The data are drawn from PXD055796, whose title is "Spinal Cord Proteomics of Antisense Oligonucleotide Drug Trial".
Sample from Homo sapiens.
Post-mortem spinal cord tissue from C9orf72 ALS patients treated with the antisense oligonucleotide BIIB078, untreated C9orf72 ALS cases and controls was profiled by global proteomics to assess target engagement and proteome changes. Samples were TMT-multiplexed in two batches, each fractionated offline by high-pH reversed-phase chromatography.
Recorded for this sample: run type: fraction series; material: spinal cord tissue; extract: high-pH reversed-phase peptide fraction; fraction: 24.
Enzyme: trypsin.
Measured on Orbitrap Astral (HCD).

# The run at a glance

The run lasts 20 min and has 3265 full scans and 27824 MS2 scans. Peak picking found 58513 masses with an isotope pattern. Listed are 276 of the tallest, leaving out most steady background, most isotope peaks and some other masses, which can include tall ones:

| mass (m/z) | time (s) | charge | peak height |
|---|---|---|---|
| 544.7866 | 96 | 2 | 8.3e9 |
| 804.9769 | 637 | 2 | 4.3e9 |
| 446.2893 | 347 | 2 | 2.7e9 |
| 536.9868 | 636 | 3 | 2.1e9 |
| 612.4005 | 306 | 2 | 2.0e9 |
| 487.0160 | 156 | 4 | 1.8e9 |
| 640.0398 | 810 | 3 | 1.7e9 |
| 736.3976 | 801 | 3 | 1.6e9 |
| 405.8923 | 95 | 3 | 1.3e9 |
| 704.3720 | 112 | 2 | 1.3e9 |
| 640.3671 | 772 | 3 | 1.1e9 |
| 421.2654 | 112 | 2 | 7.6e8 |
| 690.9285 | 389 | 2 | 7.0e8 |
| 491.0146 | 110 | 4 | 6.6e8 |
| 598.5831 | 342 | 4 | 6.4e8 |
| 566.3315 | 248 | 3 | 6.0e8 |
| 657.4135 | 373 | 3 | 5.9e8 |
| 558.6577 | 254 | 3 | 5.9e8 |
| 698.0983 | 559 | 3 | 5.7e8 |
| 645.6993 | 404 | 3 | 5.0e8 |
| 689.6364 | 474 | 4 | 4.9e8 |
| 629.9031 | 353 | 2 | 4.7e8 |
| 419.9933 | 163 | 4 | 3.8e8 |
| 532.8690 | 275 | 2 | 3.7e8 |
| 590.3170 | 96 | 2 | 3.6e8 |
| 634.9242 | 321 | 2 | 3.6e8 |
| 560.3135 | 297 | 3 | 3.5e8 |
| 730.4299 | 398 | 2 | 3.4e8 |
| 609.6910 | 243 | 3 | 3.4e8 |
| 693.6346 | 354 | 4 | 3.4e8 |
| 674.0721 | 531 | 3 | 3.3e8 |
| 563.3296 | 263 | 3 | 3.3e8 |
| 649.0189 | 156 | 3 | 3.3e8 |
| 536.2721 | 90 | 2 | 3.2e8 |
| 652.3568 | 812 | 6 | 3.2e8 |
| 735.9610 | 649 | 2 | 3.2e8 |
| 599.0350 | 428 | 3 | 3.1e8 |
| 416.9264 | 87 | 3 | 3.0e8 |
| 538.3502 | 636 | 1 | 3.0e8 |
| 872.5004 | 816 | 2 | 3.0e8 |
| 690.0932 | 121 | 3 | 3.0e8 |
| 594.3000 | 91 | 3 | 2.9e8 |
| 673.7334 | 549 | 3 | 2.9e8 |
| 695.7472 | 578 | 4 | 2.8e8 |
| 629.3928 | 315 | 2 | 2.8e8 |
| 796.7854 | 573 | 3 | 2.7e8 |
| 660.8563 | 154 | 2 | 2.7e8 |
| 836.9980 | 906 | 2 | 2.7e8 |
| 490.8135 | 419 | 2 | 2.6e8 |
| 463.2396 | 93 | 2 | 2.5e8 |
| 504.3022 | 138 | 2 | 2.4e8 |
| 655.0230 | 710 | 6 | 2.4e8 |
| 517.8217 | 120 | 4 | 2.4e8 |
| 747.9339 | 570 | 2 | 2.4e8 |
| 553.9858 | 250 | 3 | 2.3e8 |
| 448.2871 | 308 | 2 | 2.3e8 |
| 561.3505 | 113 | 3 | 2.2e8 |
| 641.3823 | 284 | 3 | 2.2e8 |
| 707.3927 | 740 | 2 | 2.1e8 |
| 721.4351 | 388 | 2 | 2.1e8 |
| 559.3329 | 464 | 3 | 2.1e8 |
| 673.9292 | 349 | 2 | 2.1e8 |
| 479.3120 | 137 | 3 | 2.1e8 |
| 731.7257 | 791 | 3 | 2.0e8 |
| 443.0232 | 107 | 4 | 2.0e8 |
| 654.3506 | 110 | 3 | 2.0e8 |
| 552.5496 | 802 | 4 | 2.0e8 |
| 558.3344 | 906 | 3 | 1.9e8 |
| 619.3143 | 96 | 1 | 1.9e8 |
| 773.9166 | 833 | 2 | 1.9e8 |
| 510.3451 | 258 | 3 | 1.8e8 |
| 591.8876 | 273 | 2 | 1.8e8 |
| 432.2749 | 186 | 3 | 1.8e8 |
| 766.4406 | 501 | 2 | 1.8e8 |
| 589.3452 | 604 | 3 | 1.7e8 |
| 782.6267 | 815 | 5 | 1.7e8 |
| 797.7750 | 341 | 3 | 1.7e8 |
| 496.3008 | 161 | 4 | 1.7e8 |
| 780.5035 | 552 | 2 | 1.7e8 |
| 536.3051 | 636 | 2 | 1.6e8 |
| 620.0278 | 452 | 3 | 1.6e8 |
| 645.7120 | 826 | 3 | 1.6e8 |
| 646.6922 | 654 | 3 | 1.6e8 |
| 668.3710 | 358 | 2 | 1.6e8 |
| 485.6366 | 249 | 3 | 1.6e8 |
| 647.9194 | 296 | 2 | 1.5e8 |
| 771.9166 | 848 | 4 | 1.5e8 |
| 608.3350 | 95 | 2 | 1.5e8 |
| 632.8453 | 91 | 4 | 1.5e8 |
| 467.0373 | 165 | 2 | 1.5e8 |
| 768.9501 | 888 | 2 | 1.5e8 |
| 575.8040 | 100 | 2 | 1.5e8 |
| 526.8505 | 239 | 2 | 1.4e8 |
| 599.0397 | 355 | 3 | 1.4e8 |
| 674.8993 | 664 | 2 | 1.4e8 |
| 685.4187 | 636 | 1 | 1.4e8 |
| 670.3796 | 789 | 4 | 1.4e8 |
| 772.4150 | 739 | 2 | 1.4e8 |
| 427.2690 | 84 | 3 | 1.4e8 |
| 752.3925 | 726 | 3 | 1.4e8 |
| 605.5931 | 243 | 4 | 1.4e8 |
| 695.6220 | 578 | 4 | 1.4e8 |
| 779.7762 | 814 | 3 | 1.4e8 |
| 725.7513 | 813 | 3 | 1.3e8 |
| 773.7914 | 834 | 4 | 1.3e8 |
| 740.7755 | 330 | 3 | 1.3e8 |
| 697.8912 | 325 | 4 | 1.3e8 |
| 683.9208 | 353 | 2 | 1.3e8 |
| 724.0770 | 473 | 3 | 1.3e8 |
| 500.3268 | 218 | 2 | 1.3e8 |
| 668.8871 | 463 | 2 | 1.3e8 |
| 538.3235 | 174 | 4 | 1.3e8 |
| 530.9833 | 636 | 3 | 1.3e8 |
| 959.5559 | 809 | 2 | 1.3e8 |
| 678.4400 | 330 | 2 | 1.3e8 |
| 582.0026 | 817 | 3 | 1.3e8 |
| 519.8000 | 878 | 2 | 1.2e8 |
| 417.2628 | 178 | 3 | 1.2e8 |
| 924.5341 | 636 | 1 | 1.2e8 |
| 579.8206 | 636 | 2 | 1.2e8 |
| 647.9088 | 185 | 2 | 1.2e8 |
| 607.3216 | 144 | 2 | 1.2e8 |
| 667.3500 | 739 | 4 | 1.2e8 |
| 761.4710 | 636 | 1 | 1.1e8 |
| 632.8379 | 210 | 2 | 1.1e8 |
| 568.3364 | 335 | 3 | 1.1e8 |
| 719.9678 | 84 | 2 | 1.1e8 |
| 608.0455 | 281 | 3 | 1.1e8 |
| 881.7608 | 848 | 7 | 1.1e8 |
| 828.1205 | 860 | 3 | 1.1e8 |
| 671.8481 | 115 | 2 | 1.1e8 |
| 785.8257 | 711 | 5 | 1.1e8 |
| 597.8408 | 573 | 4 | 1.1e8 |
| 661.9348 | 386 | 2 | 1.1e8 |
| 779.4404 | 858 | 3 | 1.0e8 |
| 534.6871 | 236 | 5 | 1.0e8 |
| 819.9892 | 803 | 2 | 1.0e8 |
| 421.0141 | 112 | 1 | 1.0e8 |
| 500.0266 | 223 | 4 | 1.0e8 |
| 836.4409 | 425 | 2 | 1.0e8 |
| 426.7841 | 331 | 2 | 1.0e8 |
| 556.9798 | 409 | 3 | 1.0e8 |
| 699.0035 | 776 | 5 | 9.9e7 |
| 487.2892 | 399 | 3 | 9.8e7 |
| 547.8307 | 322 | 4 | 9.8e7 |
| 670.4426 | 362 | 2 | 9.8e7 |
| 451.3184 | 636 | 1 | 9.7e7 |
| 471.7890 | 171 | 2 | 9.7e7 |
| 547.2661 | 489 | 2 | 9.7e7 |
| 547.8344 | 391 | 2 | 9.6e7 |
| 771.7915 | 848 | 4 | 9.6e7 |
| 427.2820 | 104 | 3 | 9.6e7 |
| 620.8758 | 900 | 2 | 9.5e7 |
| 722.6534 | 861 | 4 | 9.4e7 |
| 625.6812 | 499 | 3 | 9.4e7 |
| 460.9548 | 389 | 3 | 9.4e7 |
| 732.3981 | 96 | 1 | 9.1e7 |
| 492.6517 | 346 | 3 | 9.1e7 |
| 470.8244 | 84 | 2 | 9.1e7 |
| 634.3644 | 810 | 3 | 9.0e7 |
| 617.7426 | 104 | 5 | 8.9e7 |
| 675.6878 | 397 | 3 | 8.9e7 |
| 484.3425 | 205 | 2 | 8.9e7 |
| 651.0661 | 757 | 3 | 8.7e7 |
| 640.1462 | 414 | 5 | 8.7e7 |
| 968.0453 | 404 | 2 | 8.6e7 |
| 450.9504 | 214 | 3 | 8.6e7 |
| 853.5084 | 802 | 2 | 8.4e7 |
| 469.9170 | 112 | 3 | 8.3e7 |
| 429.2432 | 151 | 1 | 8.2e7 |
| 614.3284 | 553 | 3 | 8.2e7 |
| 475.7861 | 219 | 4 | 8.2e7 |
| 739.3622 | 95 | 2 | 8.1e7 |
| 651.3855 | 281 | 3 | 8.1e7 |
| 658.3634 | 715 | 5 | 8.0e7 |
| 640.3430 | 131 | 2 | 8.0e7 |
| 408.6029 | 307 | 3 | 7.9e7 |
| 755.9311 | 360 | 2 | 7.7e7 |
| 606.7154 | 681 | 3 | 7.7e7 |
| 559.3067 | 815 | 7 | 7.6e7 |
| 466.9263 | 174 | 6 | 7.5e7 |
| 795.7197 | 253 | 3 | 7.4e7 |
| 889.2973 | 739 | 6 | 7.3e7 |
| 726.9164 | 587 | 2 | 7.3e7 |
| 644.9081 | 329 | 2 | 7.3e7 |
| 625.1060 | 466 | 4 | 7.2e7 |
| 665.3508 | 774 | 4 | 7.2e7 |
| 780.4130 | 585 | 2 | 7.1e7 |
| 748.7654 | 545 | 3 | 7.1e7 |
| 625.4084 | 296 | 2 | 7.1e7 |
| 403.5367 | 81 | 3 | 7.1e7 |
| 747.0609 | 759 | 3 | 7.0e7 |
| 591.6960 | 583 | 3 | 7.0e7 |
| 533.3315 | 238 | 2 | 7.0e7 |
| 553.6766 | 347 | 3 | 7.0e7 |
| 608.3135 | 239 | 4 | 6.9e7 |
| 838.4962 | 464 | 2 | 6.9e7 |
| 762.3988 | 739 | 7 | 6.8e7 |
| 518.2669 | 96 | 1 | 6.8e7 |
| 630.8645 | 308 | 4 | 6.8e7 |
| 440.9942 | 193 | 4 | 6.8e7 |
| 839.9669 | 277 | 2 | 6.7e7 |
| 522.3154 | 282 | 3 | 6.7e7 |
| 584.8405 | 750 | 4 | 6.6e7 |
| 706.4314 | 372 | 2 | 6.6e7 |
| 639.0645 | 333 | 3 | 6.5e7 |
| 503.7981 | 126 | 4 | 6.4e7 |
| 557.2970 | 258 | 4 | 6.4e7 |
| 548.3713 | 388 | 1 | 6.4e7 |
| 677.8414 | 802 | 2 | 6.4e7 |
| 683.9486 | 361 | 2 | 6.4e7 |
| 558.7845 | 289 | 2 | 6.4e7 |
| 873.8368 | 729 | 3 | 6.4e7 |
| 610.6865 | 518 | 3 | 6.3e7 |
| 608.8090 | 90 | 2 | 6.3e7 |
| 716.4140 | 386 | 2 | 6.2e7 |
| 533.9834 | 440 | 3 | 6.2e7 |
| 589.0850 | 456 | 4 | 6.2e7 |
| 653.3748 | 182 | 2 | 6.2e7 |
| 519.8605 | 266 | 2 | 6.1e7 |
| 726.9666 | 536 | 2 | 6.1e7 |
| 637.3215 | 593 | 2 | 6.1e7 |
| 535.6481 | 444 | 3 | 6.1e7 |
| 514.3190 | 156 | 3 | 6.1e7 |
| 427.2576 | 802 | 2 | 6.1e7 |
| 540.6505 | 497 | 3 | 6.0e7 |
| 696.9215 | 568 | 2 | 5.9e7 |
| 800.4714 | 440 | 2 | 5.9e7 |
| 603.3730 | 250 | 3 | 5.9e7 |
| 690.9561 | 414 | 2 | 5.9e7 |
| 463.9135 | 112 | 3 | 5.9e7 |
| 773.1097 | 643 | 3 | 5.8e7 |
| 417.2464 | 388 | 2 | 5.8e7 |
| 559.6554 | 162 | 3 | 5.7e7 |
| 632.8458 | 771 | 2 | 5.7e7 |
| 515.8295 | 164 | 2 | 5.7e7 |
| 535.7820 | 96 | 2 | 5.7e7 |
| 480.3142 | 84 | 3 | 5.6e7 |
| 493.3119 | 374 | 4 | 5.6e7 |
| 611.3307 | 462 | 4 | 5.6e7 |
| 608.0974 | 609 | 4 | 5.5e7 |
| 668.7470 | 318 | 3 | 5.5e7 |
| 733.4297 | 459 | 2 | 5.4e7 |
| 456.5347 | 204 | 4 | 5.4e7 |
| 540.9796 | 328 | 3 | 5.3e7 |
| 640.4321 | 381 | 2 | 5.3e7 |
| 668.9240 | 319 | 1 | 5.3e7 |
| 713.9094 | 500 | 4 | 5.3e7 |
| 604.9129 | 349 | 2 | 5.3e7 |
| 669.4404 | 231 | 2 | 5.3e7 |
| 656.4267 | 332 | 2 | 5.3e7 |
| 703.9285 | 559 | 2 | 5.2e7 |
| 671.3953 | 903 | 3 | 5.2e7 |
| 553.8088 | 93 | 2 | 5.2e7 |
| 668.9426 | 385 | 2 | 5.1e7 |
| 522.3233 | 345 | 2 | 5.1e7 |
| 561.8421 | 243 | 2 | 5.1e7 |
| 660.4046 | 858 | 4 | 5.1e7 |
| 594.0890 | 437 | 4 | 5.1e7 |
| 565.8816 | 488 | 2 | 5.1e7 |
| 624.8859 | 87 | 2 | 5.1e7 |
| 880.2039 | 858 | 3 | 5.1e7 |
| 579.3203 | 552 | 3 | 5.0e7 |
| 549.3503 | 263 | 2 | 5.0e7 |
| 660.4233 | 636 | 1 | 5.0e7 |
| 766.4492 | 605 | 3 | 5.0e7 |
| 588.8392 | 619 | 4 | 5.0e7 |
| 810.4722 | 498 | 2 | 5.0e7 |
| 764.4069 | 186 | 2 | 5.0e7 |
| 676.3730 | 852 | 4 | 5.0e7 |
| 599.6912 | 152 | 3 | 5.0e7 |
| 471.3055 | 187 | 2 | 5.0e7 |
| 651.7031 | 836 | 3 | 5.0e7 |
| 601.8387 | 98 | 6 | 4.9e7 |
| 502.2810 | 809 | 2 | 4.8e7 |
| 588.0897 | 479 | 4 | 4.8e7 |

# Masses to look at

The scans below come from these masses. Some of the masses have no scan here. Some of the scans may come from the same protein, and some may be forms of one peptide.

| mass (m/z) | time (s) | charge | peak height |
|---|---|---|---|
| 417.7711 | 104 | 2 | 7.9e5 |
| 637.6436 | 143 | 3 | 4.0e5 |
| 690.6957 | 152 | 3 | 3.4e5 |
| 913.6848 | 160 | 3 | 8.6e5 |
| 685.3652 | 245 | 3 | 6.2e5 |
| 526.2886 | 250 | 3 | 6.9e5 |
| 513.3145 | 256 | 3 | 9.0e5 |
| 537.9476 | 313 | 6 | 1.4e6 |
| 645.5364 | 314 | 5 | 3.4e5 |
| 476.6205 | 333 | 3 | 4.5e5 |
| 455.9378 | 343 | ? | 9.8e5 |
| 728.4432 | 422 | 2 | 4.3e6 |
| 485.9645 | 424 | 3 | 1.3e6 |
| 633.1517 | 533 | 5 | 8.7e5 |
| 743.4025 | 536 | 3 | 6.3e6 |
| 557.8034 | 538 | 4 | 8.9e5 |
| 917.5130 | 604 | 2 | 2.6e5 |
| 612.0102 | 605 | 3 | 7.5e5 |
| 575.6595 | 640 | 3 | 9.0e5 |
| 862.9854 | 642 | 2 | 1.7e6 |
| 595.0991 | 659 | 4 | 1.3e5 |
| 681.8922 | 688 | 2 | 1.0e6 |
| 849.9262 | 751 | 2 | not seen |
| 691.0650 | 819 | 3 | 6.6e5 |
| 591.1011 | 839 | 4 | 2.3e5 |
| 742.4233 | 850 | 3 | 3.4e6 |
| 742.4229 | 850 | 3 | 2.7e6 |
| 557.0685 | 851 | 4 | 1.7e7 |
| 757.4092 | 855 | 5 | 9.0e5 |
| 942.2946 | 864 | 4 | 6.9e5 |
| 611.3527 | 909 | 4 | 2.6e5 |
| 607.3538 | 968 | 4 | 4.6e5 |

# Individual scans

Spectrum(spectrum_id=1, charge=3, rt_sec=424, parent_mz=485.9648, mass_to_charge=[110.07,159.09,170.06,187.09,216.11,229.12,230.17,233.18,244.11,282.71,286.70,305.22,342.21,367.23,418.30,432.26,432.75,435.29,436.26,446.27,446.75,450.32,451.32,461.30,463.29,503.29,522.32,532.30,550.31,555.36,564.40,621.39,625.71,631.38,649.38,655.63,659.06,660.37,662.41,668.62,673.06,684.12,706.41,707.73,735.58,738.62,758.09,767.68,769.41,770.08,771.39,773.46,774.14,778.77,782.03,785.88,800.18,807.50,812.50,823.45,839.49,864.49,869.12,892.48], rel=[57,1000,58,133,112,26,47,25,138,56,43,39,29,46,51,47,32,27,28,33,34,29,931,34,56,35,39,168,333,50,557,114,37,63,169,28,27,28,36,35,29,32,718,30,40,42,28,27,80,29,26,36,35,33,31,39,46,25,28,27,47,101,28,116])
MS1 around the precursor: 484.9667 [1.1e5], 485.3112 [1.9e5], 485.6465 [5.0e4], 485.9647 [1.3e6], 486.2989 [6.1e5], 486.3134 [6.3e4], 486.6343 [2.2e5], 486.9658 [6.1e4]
Peak assignments: Imm-W = 159.09 | internal GW-CO = 216.11 | internal GW = 244.11 | y2++ = 282.71 | y3-NH3++ = 367.23 | a2 = 435.29 | y1 = 451.32 | b2 = 463.29 | a3 = 522.32 | b3-H2O = 532.30 | b3 = 550.31 | y2 = 564.40 | a4 = 621.39 | b4-H2O = 631.38 | b4 = 649.38 | b5 = 706.41 | y4 = 807.50 | a6 = 864.49 | b6 = 892.48
Possible peptides:
- [+304.2071]-GTSVGWLK[+304.2071] 0.99
Source protein: Choline dehydrogenase, mitochondrial (CHDH, Q8NE62)

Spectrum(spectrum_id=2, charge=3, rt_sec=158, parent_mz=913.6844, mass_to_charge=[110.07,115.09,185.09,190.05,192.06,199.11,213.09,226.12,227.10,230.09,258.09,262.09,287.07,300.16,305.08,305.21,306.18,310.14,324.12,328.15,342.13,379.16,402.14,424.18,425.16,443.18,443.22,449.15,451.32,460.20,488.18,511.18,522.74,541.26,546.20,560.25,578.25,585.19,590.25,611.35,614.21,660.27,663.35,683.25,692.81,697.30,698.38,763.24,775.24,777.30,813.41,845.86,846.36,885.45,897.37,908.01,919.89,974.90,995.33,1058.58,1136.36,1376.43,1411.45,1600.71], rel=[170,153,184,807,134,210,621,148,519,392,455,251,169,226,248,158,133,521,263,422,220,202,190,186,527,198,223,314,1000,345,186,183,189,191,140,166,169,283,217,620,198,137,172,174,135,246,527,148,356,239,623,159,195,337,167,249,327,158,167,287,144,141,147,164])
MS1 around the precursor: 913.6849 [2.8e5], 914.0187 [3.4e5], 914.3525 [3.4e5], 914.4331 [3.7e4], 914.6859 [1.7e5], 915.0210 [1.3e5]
Peak assignments: b1 = 190.05 | b2-H2O = 287.07 | b2 = 305.08 | whole tag = 305.21 | y2++ = 306.18 | internal PET-H2O = 310.14 | internal DPE-H2O = 324.12 | internal PET = 328.15 | internal DPE = 342.13 | internal C[+57.0215]PSG = 402.14 | internal DPET = 443.18 | y1 = 451.32 | internal PETC[+57.0215] = 488.18 | y6++ = 522.74 | internal PSGGSC[+57.0215] = 546.20 | y2 = 611.35 | b5-H2O = 614.21 | y3 = 698.38 | y4 = 813.41 | y13++ = 845.86 | y13++ isotope = 846.36 | p-NH3+++ = 908.01
Possible peptides:
- [+42.0106]-M[+15.9949]DPETC[+57.0215]PC[+57.0215]PSGGSC[+57.0215]TC[+57.0215]ADSC[+57.0215]K[+304.2071] 0.90
Source protein: Metallothionein-3 (MT3, P25713)

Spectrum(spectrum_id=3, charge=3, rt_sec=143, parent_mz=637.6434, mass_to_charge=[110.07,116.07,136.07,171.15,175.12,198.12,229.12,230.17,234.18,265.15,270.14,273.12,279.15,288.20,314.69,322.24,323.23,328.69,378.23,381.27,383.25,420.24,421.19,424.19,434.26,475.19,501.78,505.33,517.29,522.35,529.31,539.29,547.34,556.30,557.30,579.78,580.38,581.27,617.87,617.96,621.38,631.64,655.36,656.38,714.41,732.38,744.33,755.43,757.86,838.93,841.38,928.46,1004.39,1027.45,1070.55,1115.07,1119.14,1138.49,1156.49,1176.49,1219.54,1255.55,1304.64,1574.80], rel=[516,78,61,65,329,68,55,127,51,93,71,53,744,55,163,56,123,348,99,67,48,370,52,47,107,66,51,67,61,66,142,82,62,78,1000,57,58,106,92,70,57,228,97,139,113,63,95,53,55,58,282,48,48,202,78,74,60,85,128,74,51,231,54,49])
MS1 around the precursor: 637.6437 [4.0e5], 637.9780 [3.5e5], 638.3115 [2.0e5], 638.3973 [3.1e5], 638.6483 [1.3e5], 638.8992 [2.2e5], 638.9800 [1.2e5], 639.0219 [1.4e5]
Peak assignments: Imm-H = 110.07 | Imm-Y = 136.07 | y1 = 175.12 | internal VE = 229.12 | y2-NH3 = 273.12 | b2++ = 279.15 | b3++ = 328.69 | b4++ = 378.23 | b1 = 420.24 | y7++ = 421.19 | a2 = 529.31 | b2-H2O = 539.29 | b2 = 557.30 | y5 = 581.27 | p-H2O+++ = 631.64 | y6 = 744.33 | b4 = 755.43 | y7 = 841.38 | y9 = 1027.45 | b7 = 1070.55 | y10-H2O = 1138.49 | y10 = 1156.49 | y11 = 1255.55
Possible peptides:
- [+304.2071]-DHVVEGEPYAGYDR 0.99
Source protein: Glycosaminoglycan xylosylkinase (FAM20B, O75063)

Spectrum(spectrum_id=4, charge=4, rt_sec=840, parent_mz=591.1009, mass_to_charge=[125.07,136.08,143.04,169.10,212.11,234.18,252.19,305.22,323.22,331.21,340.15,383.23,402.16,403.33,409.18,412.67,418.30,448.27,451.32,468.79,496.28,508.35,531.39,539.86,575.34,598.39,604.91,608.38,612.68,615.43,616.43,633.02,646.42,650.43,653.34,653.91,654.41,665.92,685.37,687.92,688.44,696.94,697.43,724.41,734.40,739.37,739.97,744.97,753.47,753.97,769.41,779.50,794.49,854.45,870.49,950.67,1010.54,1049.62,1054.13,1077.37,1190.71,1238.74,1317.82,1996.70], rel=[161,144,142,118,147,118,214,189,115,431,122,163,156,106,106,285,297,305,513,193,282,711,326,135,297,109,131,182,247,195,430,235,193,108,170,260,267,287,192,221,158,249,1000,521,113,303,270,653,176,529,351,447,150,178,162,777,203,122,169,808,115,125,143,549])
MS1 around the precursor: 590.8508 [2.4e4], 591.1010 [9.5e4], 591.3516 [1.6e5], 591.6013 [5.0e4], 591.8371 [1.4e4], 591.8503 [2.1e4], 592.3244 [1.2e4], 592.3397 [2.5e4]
Peak assignments: b1 = 418.30 | y1 = 451.32 | y2 = 508.35 | b2 = 531.39 | b4++ = 539.86 | b3 = 646.42 | b6++ = 653.91 | b6++ isotope = 654.41 | b7++ = 697.43 | y4 = 724.41 | b8-H2O++ = 744.97 | b8++ = 753.97
Possible peptides:
- [+304.2071]-LIDK[+304.2071]LDSLMSEGK[+304.2071] 0.99
Source protein: Dedicator of cytokinesis protein 4 (DOCK4, Q8N1I0)

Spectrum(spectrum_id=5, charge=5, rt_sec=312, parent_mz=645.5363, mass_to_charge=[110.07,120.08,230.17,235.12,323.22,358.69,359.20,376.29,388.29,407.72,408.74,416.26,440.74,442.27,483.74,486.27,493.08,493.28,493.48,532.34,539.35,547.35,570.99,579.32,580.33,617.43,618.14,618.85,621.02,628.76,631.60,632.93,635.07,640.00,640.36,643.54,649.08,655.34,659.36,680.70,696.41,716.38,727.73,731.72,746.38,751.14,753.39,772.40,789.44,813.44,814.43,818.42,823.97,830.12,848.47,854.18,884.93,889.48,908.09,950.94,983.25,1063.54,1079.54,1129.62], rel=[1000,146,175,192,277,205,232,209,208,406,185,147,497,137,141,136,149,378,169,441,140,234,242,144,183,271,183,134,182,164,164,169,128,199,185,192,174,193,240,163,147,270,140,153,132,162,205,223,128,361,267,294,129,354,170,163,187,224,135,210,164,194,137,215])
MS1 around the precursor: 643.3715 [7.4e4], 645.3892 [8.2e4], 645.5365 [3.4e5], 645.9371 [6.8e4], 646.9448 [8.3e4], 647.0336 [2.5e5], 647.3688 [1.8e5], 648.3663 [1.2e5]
Peak assignments: Imm-H = 110.07 | Imm-F = 120.08 | y6++ = 358.69 | a1 = 376.29 | y4 = 416.26 | a2 = 539.35 | internal GGK[+304.2071] = 547.35 | y5 = 579.32 | y5 isotope = 580.33 | y6 = 716.38 | y17+++ = 753.39 | y18+++ = 772.40 | y7 = 813.44 | y15++ = 884.93
Possible peptides:
- [+304.2071]-VYM[+15.9949]GHGGK[+304.2071]PWVSDFSHPHYLAGR as its M+1 isotope 0.45
Source protein: Cytosolic non-specific dipeptidase (CNDP2, Q96KP4), if the peptide is right

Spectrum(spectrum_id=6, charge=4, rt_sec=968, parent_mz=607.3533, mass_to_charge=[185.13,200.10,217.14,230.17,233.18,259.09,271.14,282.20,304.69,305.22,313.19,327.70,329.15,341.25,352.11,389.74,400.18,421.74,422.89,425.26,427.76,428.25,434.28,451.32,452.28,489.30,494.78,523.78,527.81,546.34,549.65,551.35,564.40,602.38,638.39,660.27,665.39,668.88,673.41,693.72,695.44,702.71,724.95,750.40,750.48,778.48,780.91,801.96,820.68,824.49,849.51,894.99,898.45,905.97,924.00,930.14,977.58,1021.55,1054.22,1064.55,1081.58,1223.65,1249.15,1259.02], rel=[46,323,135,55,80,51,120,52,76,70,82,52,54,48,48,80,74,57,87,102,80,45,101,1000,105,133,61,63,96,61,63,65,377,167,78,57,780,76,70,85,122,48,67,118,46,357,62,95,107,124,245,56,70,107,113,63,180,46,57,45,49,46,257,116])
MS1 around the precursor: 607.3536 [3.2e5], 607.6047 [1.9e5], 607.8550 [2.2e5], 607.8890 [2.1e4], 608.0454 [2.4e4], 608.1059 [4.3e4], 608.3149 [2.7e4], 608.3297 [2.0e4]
Peak assignments: internal IA = 185.13 | internal AQ = 200.10 | internal EE = 259.09 | internal AAQ = 271.14 | whole tag = 305.22 | internal IAQ = 313.19 | internal AAQE = 400.18 | y1 = 451.32 | b1 = 452.28 | b2 = 551.35 | y2 = 564.40 | b4 = 665.39 | y9++ = 668.88 | y3 = 695.44 | a5 = 750.48 | b5 = 778.48 | y4 = 824.49 | b6 = 849.51 | b7 = 977.58 | y6-NH3 = 1064.55 | y6 = 1081.58 | y8 = 1223.65
Possible peptides:
- [+304.2071]-FVGGIAQIIAAQEEMLK[+304.2071] 0.99
Source protein: Talin-2 (TLN2, Q9Y4G6)

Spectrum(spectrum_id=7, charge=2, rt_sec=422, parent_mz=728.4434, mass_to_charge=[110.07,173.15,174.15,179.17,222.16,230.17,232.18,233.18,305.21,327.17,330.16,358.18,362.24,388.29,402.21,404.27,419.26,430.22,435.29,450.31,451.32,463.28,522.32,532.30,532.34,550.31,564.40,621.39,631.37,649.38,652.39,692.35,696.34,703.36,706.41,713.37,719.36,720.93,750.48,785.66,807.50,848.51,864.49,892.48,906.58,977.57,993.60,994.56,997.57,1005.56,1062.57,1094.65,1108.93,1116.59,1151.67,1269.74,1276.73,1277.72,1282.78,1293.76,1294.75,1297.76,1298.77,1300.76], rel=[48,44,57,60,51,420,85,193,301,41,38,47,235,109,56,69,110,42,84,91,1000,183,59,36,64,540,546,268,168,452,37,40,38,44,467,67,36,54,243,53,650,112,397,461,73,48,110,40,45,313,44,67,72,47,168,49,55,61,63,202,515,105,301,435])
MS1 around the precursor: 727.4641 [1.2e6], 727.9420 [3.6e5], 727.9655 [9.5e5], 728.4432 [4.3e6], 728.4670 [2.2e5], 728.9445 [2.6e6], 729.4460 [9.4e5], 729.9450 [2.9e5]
The same neutral mass as scan 1, in a different charge state and at about the same time. The peaks in common include scan 1's b2, b3, b4, b5, b6, y1, y2 and y4.
Peak assignments: whole tag = 305.21 | b1 = 362.24 | a2 = 435.29 | y1 = 451.32 | b2 = 463.28 | a3 = 522.32 | b3-H2O = 532.30 | b3 = 550.31 | y2 = 564.40 | a4 = 621.39 | b4-H2O = 631.37 | b4 = 649.38 | b5 = 706.41 | y3 = 750.48 | y4 = 807.50 | a6 = 864.49 | b6 = 892.48 | y5 = 906.58 | a7 = 977.57 | y6 = 993.60 | b7 = 1005.56 | y7 = 1094.65
Possible peptides:
- [+304.2071]-GTSVGWLK[+304.2071] 0.99
Source protein: Choline dehydrogenase, mitochondrial (CHDH, Q8NE62)

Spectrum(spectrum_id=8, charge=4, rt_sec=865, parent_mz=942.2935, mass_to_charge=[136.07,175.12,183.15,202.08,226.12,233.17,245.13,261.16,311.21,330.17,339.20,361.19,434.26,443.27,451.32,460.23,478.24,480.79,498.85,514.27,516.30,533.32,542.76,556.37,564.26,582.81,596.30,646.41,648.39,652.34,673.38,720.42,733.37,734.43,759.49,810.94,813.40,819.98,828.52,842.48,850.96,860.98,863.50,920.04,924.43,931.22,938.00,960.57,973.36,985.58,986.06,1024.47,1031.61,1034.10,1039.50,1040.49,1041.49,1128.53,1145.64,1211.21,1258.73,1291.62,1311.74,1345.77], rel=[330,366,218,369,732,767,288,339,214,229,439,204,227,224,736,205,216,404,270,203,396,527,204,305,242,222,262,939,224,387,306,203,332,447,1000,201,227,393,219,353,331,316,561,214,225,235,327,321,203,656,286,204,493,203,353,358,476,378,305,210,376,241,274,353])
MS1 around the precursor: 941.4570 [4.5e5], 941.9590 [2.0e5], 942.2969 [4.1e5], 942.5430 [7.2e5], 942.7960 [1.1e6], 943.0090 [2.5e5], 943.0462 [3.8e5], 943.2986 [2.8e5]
Peak assignments: internal SGG = 202.08 | internal PQL = 339.20 | b1 = 434.26 | y1 = 451.32 | y3++ = 498.85 | b2 = 533.32 | y4++ = 556.37 | b3 = 646.41 | b4 = 759.49 | y10++ = 819.98 | b5-H2O = 828.52 | y11++ = 863.50 | y12++ = 920.04 | b7 = 960.57 | y13++ = 985.58 | b8 = 1031.61 | y17++ = 1211.21 | b10 = 1258.73 | y19++ = 1311.74 | b11 = 1345.77
Possible peptides:
- [+304.2071]-EVILSGGAINSPQLLMLSGIGNADDLK[+304.2071]K[+304.2071] 0.99
Source protein: Choline dehydrogenase, mitochondrial (CHDH, Q8NE62)

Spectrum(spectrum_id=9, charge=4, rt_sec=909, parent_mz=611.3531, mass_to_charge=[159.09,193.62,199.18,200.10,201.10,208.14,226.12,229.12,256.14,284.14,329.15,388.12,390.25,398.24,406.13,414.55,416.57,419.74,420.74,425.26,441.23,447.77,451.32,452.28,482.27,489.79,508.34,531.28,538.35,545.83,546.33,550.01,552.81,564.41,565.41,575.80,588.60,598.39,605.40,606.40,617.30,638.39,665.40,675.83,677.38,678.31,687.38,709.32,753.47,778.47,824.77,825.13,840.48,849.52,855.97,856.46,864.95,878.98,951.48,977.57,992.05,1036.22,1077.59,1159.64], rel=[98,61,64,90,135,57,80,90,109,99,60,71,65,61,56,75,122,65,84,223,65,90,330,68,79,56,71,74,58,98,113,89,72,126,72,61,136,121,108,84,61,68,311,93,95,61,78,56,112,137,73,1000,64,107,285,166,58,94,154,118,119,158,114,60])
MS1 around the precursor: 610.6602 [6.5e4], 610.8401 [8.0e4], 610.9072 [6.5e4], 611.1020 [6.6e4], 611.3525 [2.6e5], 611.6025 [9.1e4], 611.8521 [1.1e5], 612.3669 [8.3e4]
Compared with scan 6, this peptide measures about 16.00 Da heavier. Shared peaks include that scan's b1, b4, b5, b6, b7, y1 and y2. Moved by the same mass: scan 6's y4 to 840.48.
Peak assignments: y4++ = 420.74 | y1 = 451.32 | b1 = 452.28 | y2 = 564.41 | y7-H2O++ = 575.80 | b4 = 665.40 | b5 = 778.47 | y4 = 840.48 | b6 = 849.52 | b7 = 977.57
Possible peptides:
- [+304.2071]-FVGGIAQIIAAQEEM[+15.9949]LK[+304.2071] 0.99
Source protein: Talin-2 (TLN2, Q9Y4G6)

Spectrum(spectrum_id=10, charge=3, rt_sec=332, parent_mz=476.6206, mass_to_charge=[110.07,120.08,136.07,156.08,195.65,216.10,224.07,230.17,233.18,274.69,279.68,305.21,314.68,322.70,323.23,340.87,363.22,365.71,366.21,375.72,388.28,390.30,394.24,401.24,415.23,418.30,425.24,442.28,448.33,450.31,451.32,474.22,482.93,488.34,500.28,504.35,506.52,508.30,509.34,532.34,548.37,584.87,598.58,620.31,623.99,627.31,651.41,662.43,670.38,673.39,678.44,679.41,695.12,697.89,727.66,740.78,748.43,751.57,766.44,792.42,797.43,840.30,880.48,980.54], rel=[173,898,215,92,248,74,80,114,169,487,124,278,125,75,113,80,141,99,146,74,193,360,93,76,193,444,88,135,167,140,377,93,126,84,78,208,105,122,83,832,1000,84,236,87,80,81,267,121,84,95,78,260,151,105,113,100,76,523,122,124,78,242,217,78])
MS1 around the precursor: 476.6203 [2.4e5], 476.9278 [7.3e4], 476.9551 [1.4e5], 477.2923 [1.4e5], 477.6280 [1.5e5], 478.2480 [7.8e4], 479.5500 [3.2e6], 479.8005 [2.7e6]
Peak assignments: Imm-F = 120.08 | y2++ = 274.69 | whole tag = 305.21 | a1 = 390.30 | b1 = 418.30 | y1 = 451.32 | a2 = 504.35 | b2 = 532.34 | y2 = 548.37 | a3 = 651.41 | y3 = 662.43 | b3 = 679.41 | b4-H2O = 748.43 | b4 = 766.44 | b5 = 880.48
Possible peptides:
- [+304.2071]-INFSNPK[+304.2071] 0.98
Source protein: Calcipressin-2 (RCAN2, Q14206)

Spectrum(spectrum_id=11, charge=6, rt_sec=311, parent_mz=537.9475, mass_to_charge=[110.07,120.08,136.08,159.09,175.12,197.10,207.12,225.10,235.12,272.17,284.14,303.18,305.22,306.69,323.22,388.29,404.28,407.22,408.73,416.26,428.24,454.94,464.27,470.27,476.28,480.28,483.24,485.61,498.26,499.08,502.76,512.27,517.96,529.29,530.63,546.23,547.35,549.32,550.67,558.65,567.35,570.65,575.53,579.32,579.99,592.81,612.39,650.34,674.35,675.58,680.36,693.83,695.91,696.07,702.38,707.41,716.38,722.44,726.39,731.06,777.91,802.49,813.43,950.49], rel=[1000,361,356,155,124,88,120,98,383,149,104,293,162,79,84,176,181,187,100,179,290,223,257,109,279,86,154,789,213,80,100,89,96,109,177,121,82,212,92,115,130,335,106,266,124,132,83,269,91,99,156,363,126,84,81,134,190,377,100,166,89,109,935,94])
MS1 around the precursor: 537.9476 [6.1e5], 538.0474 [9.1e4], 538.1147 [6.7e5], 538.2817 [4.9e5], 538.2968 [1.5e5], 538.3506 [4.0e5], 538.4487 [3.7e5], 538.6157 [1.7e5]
Peak assignments: Imm-H = 110.07 | Imm-F = 120.08 | Imm-Y = 136.08 | Imm-W = 159.09 | y1 = 175.12 | internal SH-CO = 197.10 | internal HP-CO = 207.12 | internal SH = 225.10 | internal HP = 235.12 | internal PW = 284.14 | y3 = 303.18 | b1 = 404.28 | y7++ = 407.22 | y4 = 416.26 | b6++ = 483.24 | b8+++ = 485.61 | b7-H2O++ = 502.76 | b9+++ = 517.96 | internal GGK[+304.2071] = 547.35 | b2 = 567.35 | y5 = 579.32 | b10+++ = 579.99 | b13+++ = 680.36 | y12++ = 693.83 | b4-CH4SO = 707.41 | y6 = 716.38 | y7 = 813.43 | y8 = 950.49
Possible peptides:
- [+304.2071]-VYM[+15.9949]GHGGK[+304.2071]PWVSDFSHPHYLAGR 0.99
Source protein: Cytosolic non-specific dipeptidase (CNDP2, Q96KP4)

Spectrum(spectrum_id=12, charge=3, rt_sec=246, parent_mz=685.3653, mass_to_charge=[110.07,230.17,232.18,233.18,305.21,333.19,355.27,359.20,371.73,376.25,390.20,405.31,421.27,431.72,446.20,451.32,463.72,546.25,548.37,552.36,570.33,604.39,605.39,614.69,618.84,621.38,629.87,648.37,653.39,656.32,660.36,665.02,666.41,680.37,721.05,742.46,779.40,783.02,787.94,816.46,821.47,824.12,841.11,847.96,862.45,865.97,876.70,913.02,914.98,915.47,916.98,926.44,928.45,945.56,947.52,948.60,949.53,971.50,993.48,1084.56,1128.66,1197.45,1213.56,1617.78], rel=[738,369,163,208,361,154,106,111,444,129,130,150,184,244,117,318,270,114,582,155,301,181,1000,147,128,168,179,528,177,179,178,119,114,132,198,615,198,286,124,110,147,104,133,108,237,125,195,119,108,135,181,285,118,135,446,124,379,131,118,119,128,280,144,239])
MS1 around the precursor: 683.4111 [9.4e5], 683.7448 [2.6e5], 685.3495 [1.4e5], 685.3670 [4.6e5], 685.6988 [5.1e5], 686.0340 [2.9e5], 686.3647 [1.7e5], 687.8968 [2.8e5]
Peak assignments: Imm-H = 110.07 | whole tag = 305.21 | y4++ = 371.73 | b1 = 376.25 | y5++ = 421.27 | y1 = 451.32 | y2 = 548.37 | y3 = 605.39 | b4 = 648.37 | y4 = 742.46 | b5 = 779.40 | b6 = 926.44 | b7-CH4SO = 993.48 | y8 = 1128.66 | b9 = 1213.56
Possible peptides:
- [+304.2071]-AGTNMM[+15.9949]MVGVHGPK[+304.2071] 0.99
Source protein: Filamin-C (FLNC, Q14315)

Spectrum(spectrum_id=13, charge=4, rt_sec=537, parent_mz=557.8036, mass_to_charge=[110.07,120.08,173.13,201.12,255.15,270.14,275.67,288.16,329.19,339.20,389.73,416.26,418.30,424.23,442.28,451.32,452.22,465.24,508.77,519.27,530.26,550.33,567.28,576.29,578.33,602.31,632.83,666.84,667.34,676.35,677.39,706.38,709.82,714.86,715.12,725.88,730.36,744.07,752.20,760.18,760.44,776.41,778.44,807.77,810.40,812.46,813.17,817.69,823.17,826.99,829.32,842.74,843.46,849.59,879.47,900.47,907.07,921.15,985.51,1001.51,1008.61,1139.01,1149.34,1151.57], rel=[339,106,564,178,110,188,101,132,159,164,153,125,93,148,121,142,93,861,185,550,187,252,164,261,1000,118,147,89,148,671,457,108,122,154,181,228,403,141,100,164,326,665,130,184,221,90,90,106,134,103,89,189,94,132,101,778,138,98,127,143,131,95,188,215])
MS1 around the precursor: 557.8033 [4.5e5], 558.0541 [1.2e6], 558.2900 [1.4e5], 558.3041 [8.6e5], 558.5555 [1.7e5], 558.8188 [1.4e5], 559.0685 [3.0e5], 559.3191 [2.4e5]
Peak assignments: Imm-H = 110.07 | internal VT-CO = 173.13 | internal VT = 201.12 | y2-NH3 = 255.15 | internal TVS-H2O = 270.14 | internal TVS = 288.16 | y3 = 329.19 | y4 = 442.28 | b1 = 465.24 | y10++ = 519.27 | a2 = 550.33 | y12++ = 576.29 | b2 = 578.33 | y5 = 602.31 | y13++ = 632.83 | y14-H2O++ = 667.34 | y14++ = 676.35 | b3 = 677.39 | y15++ = 725.88 | y7 = 730.36 | b4-H2O = 760.44 | y16++ = 776.41 | b4 = 778.44 | y8 = 843.46 | y9 = 900.47 | y12 = 1151.57
Possible peptides:
- [+304.2071]-C[+57.0215]LVTVSIGGHGLGAC[+57.0215]LGPR 0.99
Source protein: Filamin-C (FLNC, Q14315)

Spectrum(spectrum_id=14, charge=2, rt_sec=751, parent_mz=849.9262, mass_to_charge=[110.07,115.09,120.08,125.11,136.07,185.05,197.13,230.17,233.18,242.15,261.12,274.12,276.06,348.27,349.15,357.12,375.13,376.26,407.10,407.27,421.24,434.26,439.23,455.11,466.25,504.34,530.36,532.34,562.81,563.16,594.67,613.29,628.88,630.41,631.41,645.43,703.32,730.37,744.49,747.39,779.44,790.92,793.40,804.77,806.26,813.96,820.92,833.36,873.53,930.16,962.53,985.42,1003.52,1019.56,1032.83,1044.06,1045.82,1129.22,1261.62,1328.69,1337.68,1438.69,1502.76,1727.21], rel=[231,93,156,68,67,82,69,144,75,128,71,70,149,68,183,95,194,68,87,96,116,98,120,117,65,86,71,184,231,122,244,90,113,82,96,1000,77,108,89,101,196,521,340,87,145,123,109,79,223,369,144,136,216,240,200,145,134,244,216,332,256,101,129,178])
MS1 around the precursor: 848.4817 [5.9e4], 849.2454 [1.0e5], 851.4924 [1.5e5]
Peak assignments: none
Possible peptides: unidentified

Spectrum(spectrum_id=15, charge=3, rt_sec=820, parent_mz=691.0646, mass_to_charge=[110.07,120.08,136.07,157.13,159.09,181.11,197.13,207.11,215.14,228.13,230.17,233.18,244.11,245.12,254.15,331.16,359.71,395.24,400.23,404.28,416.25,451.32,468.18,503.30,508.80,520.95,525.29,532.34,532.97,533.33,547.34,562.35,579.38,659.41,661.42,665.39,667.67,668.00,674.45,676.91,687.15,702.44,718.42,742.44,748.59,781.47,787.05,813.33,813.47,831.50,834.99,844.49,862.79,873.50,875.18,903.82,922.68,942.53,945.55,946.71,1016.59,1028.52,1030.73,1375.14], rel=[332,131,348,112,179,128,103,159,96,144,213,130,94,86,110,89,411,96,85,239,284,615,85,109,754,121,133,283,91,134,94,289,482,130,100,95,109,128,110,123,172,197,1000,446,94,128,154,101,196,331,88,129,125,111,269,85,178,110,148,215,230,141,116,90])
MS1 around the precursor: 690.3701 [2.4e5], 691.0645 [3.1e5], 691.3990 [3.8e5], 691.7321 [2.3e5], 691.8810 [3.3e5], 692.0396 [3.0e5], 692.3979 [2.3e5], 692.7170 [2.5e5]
Peak assignments: Imm-Y = 136.07 | Imm-W = 159.09 | b1 = 404.28 | y1 = 451.32 | b3 = 532.34 | y2-NH3 = 562.35 | y2 = 579.38 | b4 = 718.42 | y3 = 742.44 | y4 = 813.47 | b5 = 831.50 | y5 = 942.53 | b6 = 945.55 | b7 = 1016.59
Possible peptides:
- [+304.2071]-VAGWINALEAYQK[+304.2071] 0.99
Source protein: Cytosolic non-specific dipeptidase (CNDP2, Q96KP4)

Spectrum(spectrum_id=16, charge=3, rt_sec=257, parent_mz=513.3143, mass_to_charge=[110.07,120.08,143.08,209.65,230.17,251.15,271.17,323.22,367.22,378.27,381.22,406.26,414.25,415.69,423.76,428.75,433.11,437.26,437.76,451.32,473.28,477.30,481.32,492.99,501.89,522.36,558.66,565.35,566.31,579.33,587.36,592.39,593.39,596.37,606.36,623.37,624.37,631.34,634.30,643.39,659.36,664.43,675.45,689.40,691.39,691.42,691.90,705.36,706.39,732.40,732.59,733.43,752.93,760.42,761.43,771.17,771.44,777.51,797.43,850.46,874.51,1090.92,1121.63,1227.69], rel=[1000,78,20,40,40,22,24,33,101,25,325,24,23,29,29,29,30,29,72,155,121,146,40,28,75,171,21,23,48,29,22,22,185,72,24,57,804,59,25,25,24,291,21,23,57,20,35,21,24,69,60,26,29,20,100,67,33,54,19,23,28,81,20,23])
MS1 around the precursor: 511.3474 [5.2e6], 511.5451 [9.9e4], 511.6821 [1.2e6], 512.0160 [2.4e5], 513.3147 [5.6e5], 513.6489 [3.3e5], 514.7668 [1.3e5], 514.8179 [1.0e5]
Peak assignments: Imm-H = 110.07 | Imm-F = 120.08 | internal AA = 143.08 | internal HL = 251.15 | a1 = 378.27 | b4++ = 381.22 | b1 = 406.26 | b5-H2O++ = 428.75 | b5++ = 437.76 | y1 = 451.32 | b6++ = 473.28 | b2 = 477.30 | y2 = 522.36 | y3 = 593.39 | a3 = 596.37 | b3-H2O = 606.36 | b3 = 624.37 | y4 = 664.43 | a4 = 733.43 | b4 = 761.43 | y5 = 777.51 | b5 = 874.51
Possible peptides:
- [+304.2071]-TAFHLAAAK[+304.2071] 0.99
Source protein: Ankycorbin (RAI14, Q9P0K7)

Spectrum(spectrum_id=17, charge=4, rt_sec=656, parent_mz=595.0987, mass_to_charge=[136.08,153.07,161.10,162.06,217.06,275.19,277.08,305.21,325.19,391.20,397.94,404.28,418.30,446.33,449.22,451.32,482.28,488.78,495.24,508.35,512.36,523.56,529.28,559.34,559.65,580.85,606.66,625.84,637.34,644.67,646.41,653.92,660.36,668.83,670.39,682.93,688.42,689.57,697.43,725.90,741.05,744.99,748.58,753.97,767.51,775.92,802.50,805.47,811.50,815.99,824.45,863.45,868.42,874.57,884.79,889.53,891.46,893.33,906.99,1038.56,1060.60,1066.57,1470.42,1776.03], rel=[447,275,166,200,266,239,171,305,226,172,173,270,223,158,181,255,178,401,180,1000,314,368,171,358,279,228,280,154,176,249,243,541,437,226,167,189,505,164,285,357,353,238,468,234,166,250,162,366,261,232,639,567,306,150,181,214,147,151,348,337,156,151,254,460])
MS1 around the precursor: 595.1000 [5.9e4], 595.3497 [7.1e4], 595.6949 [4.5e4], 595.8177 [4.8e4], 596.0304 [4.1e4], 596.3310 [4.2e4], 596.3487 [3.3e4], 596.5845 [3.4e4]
Against scan 4, this peptide measures about 15.99 Da heavier. The peaks in common include that scan's b1, b3, b6++, b7++, b8++, y1 and y2.
Peak assignments: whole tag = 305.21 | b1 = 418.30 | y1 = 451.32 | y2 = 508.35 | b3 = 646.41 | b6++ = 653.92 | b7-H2O++ = 688.42 | b7++ = 697.43 | b8++ = 753.97
Possible peptides:
- [+304.2071]-LIDK[+304.2071]LDSLM[+15.9949]SEGK[+304.2071] 0.99
Source protein: Dedicator of cytokinesis protein 4 (DOCK4, Q8N1I0)

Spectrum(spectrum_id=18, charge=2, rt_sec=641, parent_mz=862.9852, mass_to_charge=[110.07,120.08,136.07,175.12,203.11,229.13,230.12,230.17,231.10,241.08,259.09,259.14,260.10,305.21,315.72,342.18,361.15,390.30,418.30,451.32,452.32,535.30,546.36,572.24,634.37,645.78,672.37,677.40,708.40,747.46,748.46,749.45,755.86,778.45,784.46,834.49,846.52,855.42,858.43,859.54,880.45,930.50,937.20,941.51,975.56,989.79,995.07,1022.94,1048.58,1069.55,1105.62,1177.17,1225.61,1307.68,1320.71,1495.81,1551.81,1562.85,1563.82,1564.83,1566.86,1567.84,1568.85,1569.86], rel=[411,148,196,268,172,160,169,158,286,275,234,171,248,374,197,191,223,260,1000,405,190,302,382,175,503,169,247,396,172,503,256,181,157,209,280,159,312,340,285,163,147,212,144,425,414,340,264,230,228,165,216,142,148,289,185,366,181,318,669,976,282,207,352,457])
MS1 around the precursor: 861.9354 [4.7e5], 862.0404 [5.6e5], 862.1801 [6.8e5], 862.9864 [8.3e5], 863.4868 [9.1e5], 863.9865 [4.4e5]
Peak assignments: Imm-Y = 136.07 | y1 = 175.12 | y2-NH3 = 259.14 | whole tag = 305.21 | internal QMT = 361.15 | a1 = 390.30 | b1 = 418.30 | b2 = 546.36 | b3 = 677.40 | b4 = 778.45 | y7 = 784.46 | y8-NH3 = 930.50 | b5 = 941.51 | y9 = 1048.58 | y11 = 1307.68
Possible peptides:
- [+304.2071]-IQMTYPLQGLTR 0.99
Source protein: Cell adhesion molecule 1 (CADM1, Q9BY67)

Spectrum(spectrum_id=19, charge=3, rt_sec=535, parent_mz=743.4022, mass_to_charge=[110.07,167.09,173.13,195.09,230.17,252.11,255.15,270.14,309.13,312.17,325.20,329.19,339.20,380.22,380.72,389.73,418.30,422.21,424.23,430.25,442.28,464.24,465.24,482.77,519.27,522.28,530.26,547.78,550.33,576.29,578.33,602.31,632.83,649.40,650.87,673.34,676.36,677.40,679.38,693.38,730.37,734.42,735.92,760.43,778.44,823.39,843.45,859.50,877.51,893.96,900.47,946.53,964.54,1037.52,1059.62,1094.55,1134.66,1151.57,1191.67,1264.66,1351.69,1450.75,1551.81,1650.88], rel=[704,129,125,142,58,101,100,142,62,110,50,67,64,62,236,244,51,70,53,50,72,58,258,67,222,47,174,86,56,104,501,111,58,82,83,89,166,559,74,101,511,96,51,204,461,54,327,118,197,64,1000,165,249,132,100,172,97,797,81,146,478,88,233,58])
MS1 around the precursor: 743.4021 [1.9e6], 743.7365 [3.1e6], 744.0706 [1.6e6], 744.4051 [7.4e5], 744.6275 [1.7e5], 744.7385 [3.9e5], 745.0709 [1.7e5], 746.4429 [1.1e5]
The same neutral mass as scan 13, at another charge and at about the same time. Recurring here: that scan's y5, y7, y8, y9, y10++, y12, y12++ and y13++.
Peak assignments: Imm-H = 110.07 | internal GH-CO = 167.09 | internal GH = 195.09 | internal GGH = 252.11 | y2-NH3 = 255.15 | internal GGHG = 309.13 | y3-NH3 = 312.17 | y3 = 329.19 | y4 = 442.28 | b1 = 465.24 | y10++ = 519.27 | y11++ = 547.78 | a2 = 550.33 | y12++ = 576.29 | b2 = 578.33 | y5 = 602.31 | y13++ = 632.83 | a3 = 649.40 | y6 = 673.34 | b3 = 677.40 | b11++ = 693.38 | y7 = 730.37 | b4-H2O = 760.43 | b4 = 778.44 | y8 = 843.45 | b5-H2O = 859.50 | b5 = 877.51 | b15++ = 893.96 | y9 = 900.47 | b6-H2O = 946.53 | b6 = 964.54 | y10 = 1037.52 | b7-H2O = 1059.62 | y11 = 1094.55 | b8 = 1134.66 | y12 = 1151.57 | b9 = 1191.67 | y13 = 1264.66 | y14 = 1351.69 | y15 = 1450.75 | y16 = 1551.81 | y17 = 1650.88
Possible peptides:
- [+304.2071]-C[+57.0215]LVTVSIGGHGLGAC[+57.0215]LGPR 0.99
Source protein: Filamin-C (FLNC, Q14315)

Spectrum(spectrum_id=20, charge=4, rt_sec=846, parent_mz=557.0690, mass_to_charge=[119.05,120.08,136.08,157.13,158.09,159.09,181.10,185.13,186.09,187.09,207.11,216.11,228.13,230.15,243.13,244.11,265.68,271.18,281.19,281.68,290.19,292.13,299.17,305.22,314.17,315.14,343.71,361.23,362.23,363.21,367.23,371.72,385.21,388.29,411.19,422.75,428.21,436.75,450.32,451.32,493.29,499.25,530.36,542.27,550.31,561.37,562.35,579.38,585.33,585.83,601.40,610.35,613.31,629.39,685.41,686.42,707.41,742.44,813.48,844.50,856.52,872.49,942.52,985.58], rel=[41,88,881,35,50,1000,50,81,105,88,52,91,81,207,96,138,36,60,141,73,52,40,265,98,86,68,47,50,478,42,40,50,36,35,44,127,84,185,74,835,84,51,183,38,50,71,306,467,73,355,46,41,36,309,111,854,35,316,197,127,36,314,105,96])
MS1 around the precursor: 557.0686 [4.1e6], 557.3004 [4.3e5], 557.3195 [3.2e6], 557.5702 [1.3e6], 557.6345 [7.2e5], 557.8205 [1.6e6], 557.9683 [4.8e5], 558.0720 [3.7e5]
Compared with scan 15, this peptide measures about 154.07 Da heavier. Shared peaks include that scan's y1, y2, y3, y4 and y5. Shifted by that mass: that scan's b3 to 686.42 (b5 here), b4 to 872.49 (b6 here), b5 to 985.58 (b7 here).
Peak assignments: Imm-Y = 136.08 | internal AL-CO = 157.13 | internal NA-CO = 158.09 | Imm-W = 159.09 | internal AL = 185.13 | internal NA = 186.09 | internal GW-CO = 216.11 | internal IN = 228.13 | internal LE = 243.13 | internal GW = 244.11 | y2-NH3++ = 281.68 | y2++ = 290.19 | internal YQ = 292.13 | internal INA = 299.17 | whole tag = 305.22 | internal ALE = 314.17 | internal AGW = 315.14 | b1 = 362.23 | y3-NH3++ = 363.21 | y3++ = 371.72 | internal ALEA = 385.21 | internal NALE = 428.21 | y1 = 451.32 | a3 = 530.36 | y2-H2O = 561.37 | y2-NH3 = 562.35 | y2 = 579.38 | a4 = 601.40 | b4 = 629.39 | b5 = 686.42 | y3 = 742.44 | y4 = 813.48 | a6 = 844.50 | b6 = 872.49 | y5 = 942.52 | b7 = 985.58
Possible peptides:
- [+304.2071]-GPVAGWINALEAYQK[+304.2071] 0.99
Source protein: Cytosolic non-specific dipeptidase (CNDP2, Q96KP4)

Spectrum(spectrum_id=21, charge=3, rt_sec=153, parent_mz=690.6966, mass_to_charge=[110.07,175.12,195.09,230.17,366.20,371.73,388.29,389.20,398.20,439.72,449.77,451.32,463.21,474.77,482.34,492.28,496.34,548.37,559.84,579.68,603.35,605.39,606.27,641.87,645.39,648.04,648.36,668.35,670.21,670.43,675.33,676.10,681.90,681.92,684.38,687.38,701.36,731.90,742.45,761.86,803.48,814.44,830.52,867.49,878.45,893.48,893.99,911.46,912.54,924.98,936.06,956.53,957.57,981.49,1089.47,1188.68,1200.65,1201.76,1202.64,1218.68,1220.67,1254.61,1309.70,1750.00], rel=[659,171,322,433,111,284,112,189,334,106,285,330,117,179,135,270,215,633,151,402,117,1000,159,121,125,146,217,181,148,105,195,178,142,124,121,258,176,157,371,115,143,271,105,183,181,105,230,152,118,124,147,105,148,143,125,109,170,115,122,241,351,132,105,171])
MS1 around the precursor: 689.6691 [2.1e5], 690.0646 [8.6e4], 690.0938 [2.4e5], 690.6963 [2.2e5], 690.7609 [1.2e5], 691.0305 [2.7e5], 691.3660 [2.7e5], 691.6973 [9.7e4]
Peak assignments: Imm-H = 110.07 | y4++ = 371.73 | y6++ = 449.77 | y1 = 451.32 | y2 = 548.37 | y3 = 605.39 | b4 = 648.36 | y4 = 742.45 | b12++ = 761.86
Possible peptides:
- [+304.2071]-AGTNM[+15.9949]M[+15.9949]MVGVHGPK[+304.2071] 0.45
- [+304.2071]-AGTNM[+15.9949]MM[+15.9949]VGVHGPK[+304.2071] 0.40
- [+304.2071]-AGTNMM[+15.9949]M[+15.9949]VGVHGPK[+304.2071] 0.10
Source protein: Filamin-C (FLNC, Q14315)

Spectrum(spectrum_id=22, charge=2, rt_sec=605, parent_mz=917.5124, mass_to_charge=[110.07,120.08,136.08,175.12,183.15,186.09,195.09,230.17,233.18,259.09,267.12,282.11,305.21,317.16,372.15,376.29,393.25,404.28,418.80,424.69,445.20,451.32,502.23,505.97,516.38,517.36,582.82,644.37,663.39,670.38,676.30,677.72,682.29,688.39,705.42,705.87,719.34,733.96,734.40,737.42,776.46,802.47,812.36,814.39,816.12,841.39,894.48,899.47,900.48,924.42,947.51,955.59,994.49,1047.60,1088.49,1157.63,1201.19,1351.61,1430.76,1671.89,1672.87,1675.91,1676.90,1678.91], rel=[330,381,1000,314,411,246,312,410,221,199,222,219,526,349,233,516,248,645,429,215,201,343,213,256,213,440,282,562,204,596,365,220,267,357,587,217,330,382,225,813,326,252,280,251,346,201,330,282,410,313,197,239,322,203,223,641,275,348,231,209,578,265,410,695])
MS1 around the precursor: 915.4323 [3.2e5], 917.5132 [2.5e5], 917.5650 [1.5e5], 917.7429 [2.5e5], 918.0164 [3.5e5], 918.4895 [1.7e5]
Peak assignments: Imm-Y = 136.08 | y1 = 175.12 | whole tag = 305.21 | a1 = 376.29 | b1 = 404.28 | b2 = 517.36 | y6 = 670.38 | y8 = 947.51 | y10 = 1157.63 | y12 = 1430.76
Possible peptides:
- [+304.2071]-VLC[+57.0215]PINYPLSPTR 0.99
Source protein: E3 ubiquitin-protein ligase TRIM47 (TRIM47, Q96LD4)

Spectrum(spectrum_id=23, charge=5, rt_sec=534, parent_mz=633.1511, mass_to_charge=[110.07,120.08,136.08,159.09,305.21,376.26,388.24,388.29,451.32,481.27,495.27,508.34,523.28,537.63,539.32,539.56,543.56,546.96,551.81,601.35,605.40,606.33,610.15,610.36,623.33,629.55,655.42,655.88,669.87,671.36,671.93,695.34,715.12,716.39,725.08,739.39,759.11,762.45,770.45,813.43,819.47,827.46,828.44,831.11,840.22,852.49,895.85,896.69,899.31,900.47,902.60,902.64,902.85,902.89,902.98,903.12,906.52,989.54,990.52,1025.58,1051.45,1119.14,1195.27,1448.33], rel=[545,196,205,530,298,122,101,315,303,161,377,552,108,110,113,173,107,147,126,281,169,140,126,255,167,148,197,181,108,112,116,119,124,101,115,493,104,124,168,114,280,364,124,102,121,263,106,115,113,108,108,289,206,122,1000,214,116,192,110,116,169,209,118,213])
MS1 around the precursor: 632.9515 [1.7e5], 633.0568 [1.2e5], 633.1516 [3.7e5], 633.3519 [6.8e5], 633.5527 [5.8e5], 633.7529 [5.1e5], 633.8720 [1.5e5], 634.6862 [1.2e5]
Peak assignments: Imm-H = 110.07 | Imm-F = 120.08 | Imm-Y = 136.08 | Imm-W = 159.09 | whole tag = 305.21 | y1 = 451.32 | b6++ = 495.27 | y2 = 508.34 | b2 = 539.32 | b11+++ = 546.96 | b7++ = 551.81 | b8++ = 601.35 | b3 = 610.36 | p-H2O^5 = 629.55 | y3 = 655.42 | b9++ = 669.87 | y13+++ = 725.08 | b4 = 739.39 | y8++ = 762.45 | y9++ = 819.47 | y5 = 827.46 | b5 = 852.49 | b6 = 989.54 | y6 = 990.52
Possible peptides:
- [+304.2071]-YAAELHLVHWNTK[+304.2071]YGDFGK[+304.2071] 0.99
Source protein: Carbonic anhydrase 2 (CA2, P00918)

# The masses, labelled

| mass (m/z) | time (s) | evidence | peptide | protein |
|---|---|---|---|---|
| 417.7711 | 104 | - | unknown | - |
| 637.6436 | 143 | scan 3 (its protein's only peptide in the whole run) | [+304.2071]-DHVVEGEPYAGYDR | FAM20B (rests on one peptide) |
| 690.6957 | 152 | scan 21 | [+304.2071]-AGTNM[+15.9949]M[+15.9949]MVGVHGPK[+304.2071] (site uncertain) | FLNC |
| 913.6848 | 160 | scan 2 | [+42.0106]-M[+15.9949]DPETC[+57.0215]PC[+57.0215]PSGGSC[+57.0215]TC[+57.0215]ADSC[+57.0215]K[+304.2071] | MT3 |
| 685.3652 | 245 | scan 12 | [+304.2071]-AGTNMM[+15.9949]MVGVHGPK[+304.2071] | FLNC |
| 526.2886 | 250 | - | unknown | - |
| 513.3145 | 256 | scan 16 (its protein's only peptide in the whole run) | [+304.2071]-TAFHLAAAK[+304.2071] | RAI14 (rests on one peptide) |
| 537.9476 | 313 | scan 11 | [+304.2071]-VYM[+15.9949]GHGGK[+304.2071]PWVSDFSHPHYLAGR | CNDP2 |
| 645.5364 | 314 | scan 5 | [+304.2071]-VYM[+15.9949]GHGGK[+304.2071]PWVSDFSHPHYLAGR as its M+1 isotope (only a guess) | CNDP2, if the peptide is right |
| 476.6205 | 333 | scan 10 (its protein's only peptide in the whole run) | [+304.2071]-INFSNPK[+304.2071] | RCAN2 (rests on one peptide) |
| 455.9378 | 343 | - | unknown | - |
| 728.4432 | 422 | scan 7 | [+304.2071]-GTSVGWLK[+304.2071] | CHDH |
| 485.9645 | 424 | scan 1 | [+304.2071]-GTSVGWLK[+304.2071] | CHDH |
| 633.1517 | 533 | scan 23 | [+304.2071]-YAAELHLVHWNTK[+304.2071]YGDFGK[+304.2071] | CA2 |
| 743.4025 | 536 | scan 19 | [+304.2071]-C[+57.0215]LVTVSIGGHGLGAC[+57.0215]LGPR | FLNC |
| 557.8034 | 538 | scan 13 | [+304.2071]-C[+57.0215]LVTVSIGGHGLGAC[+57.0215]LGPR | FLNC |
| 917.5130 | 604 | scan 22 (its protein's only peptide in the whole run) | [+304.2071]-VLC[+57.0215]PINYPLSPTR | TRIM47 (rests on one peptide) |
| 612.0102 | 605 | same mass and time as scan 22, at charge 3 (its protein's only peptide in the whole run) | [+304.2071]-VLC[+57.0215]PINYPLSPTR | TRIM47 (rests on one peptide) |
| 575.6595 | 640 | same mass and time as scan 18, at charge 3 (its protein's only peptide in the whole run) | [+304.2071]-IQMTYPLQGLTR | CADM1 (rests on one peptide) |
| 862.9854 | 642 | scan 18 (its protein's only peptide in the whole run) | [+304.2071]-IQMTYPLQGLTR | CADM1 (rests on one peptide) |
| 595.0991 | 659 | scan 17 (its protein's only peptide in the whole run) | [+304.2071]-LIDK[+304.2071]LDSLM[+15.9949]SEGK[+304.2071] | DOCK4 (rests on one peptide) |
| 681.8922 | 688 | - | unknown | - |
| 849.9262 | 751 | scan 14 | unknown | - |
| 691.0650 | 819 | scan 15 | [+304.2071]-VAGWINALEAYQK[+304.2071] | CNDP2 |
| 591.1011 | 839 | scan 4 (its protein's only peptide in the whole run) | [+304.2071]-LIDK[+304.2071]LDSLMSEGK[+304.2071] | DOCK4 (rests on one peptide) |
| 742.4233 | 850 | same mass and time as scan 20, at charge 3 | [+304.2071]-GPVAGWINALEAYQK[+304.2071] | CNDP2 |
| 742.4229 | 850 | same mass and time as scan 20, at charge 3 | [+304.2071]-GPVAGWINALEAYQK[+304.2071] | CNDP2 |
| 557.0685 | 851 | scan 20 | [+304.2071]-GPVAGWINALEAYQK[+304.2071] | CNDP2 |
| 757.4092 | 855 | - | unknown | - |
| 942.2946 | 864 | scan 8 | [+304.2071]-EVILSGGAINSPQLLMLSGIGNADDLK[+304.2071]K[+304.2071] | CHDH |
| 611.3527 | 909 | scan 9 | [+304.2071]-FVGGIAQIIAAQEEM[+15.9949]LK[+304.2071] | TLN2 |
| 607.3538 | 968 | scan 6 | [+304.2071]-FVGGIAQIIAAQEEMLK[+304.2071] | TLN2 |

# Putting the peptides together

- Scans 1, 7 and 8: 2 peptides of Choline dehydrogenase, mitochondrial (CHDH, Q8NE62). These scans cover residues 291-318 and 429-436 of its 594 residues.
- Scans 11, 15 and 20: 3 peptides of Cytosolic non-specific dipeptidase (CNDP2, Q96KP4). These scans cover residues 135-149 and 376-398 of its 475 residues. Scan 5 may belong here too.
- Scans 12, 13, 19 and 21: 2 peptides of Filamin-C (FLNC, Q14315). These scans cover residues 1639-1657 and 2663-2676 of its 2725 residues.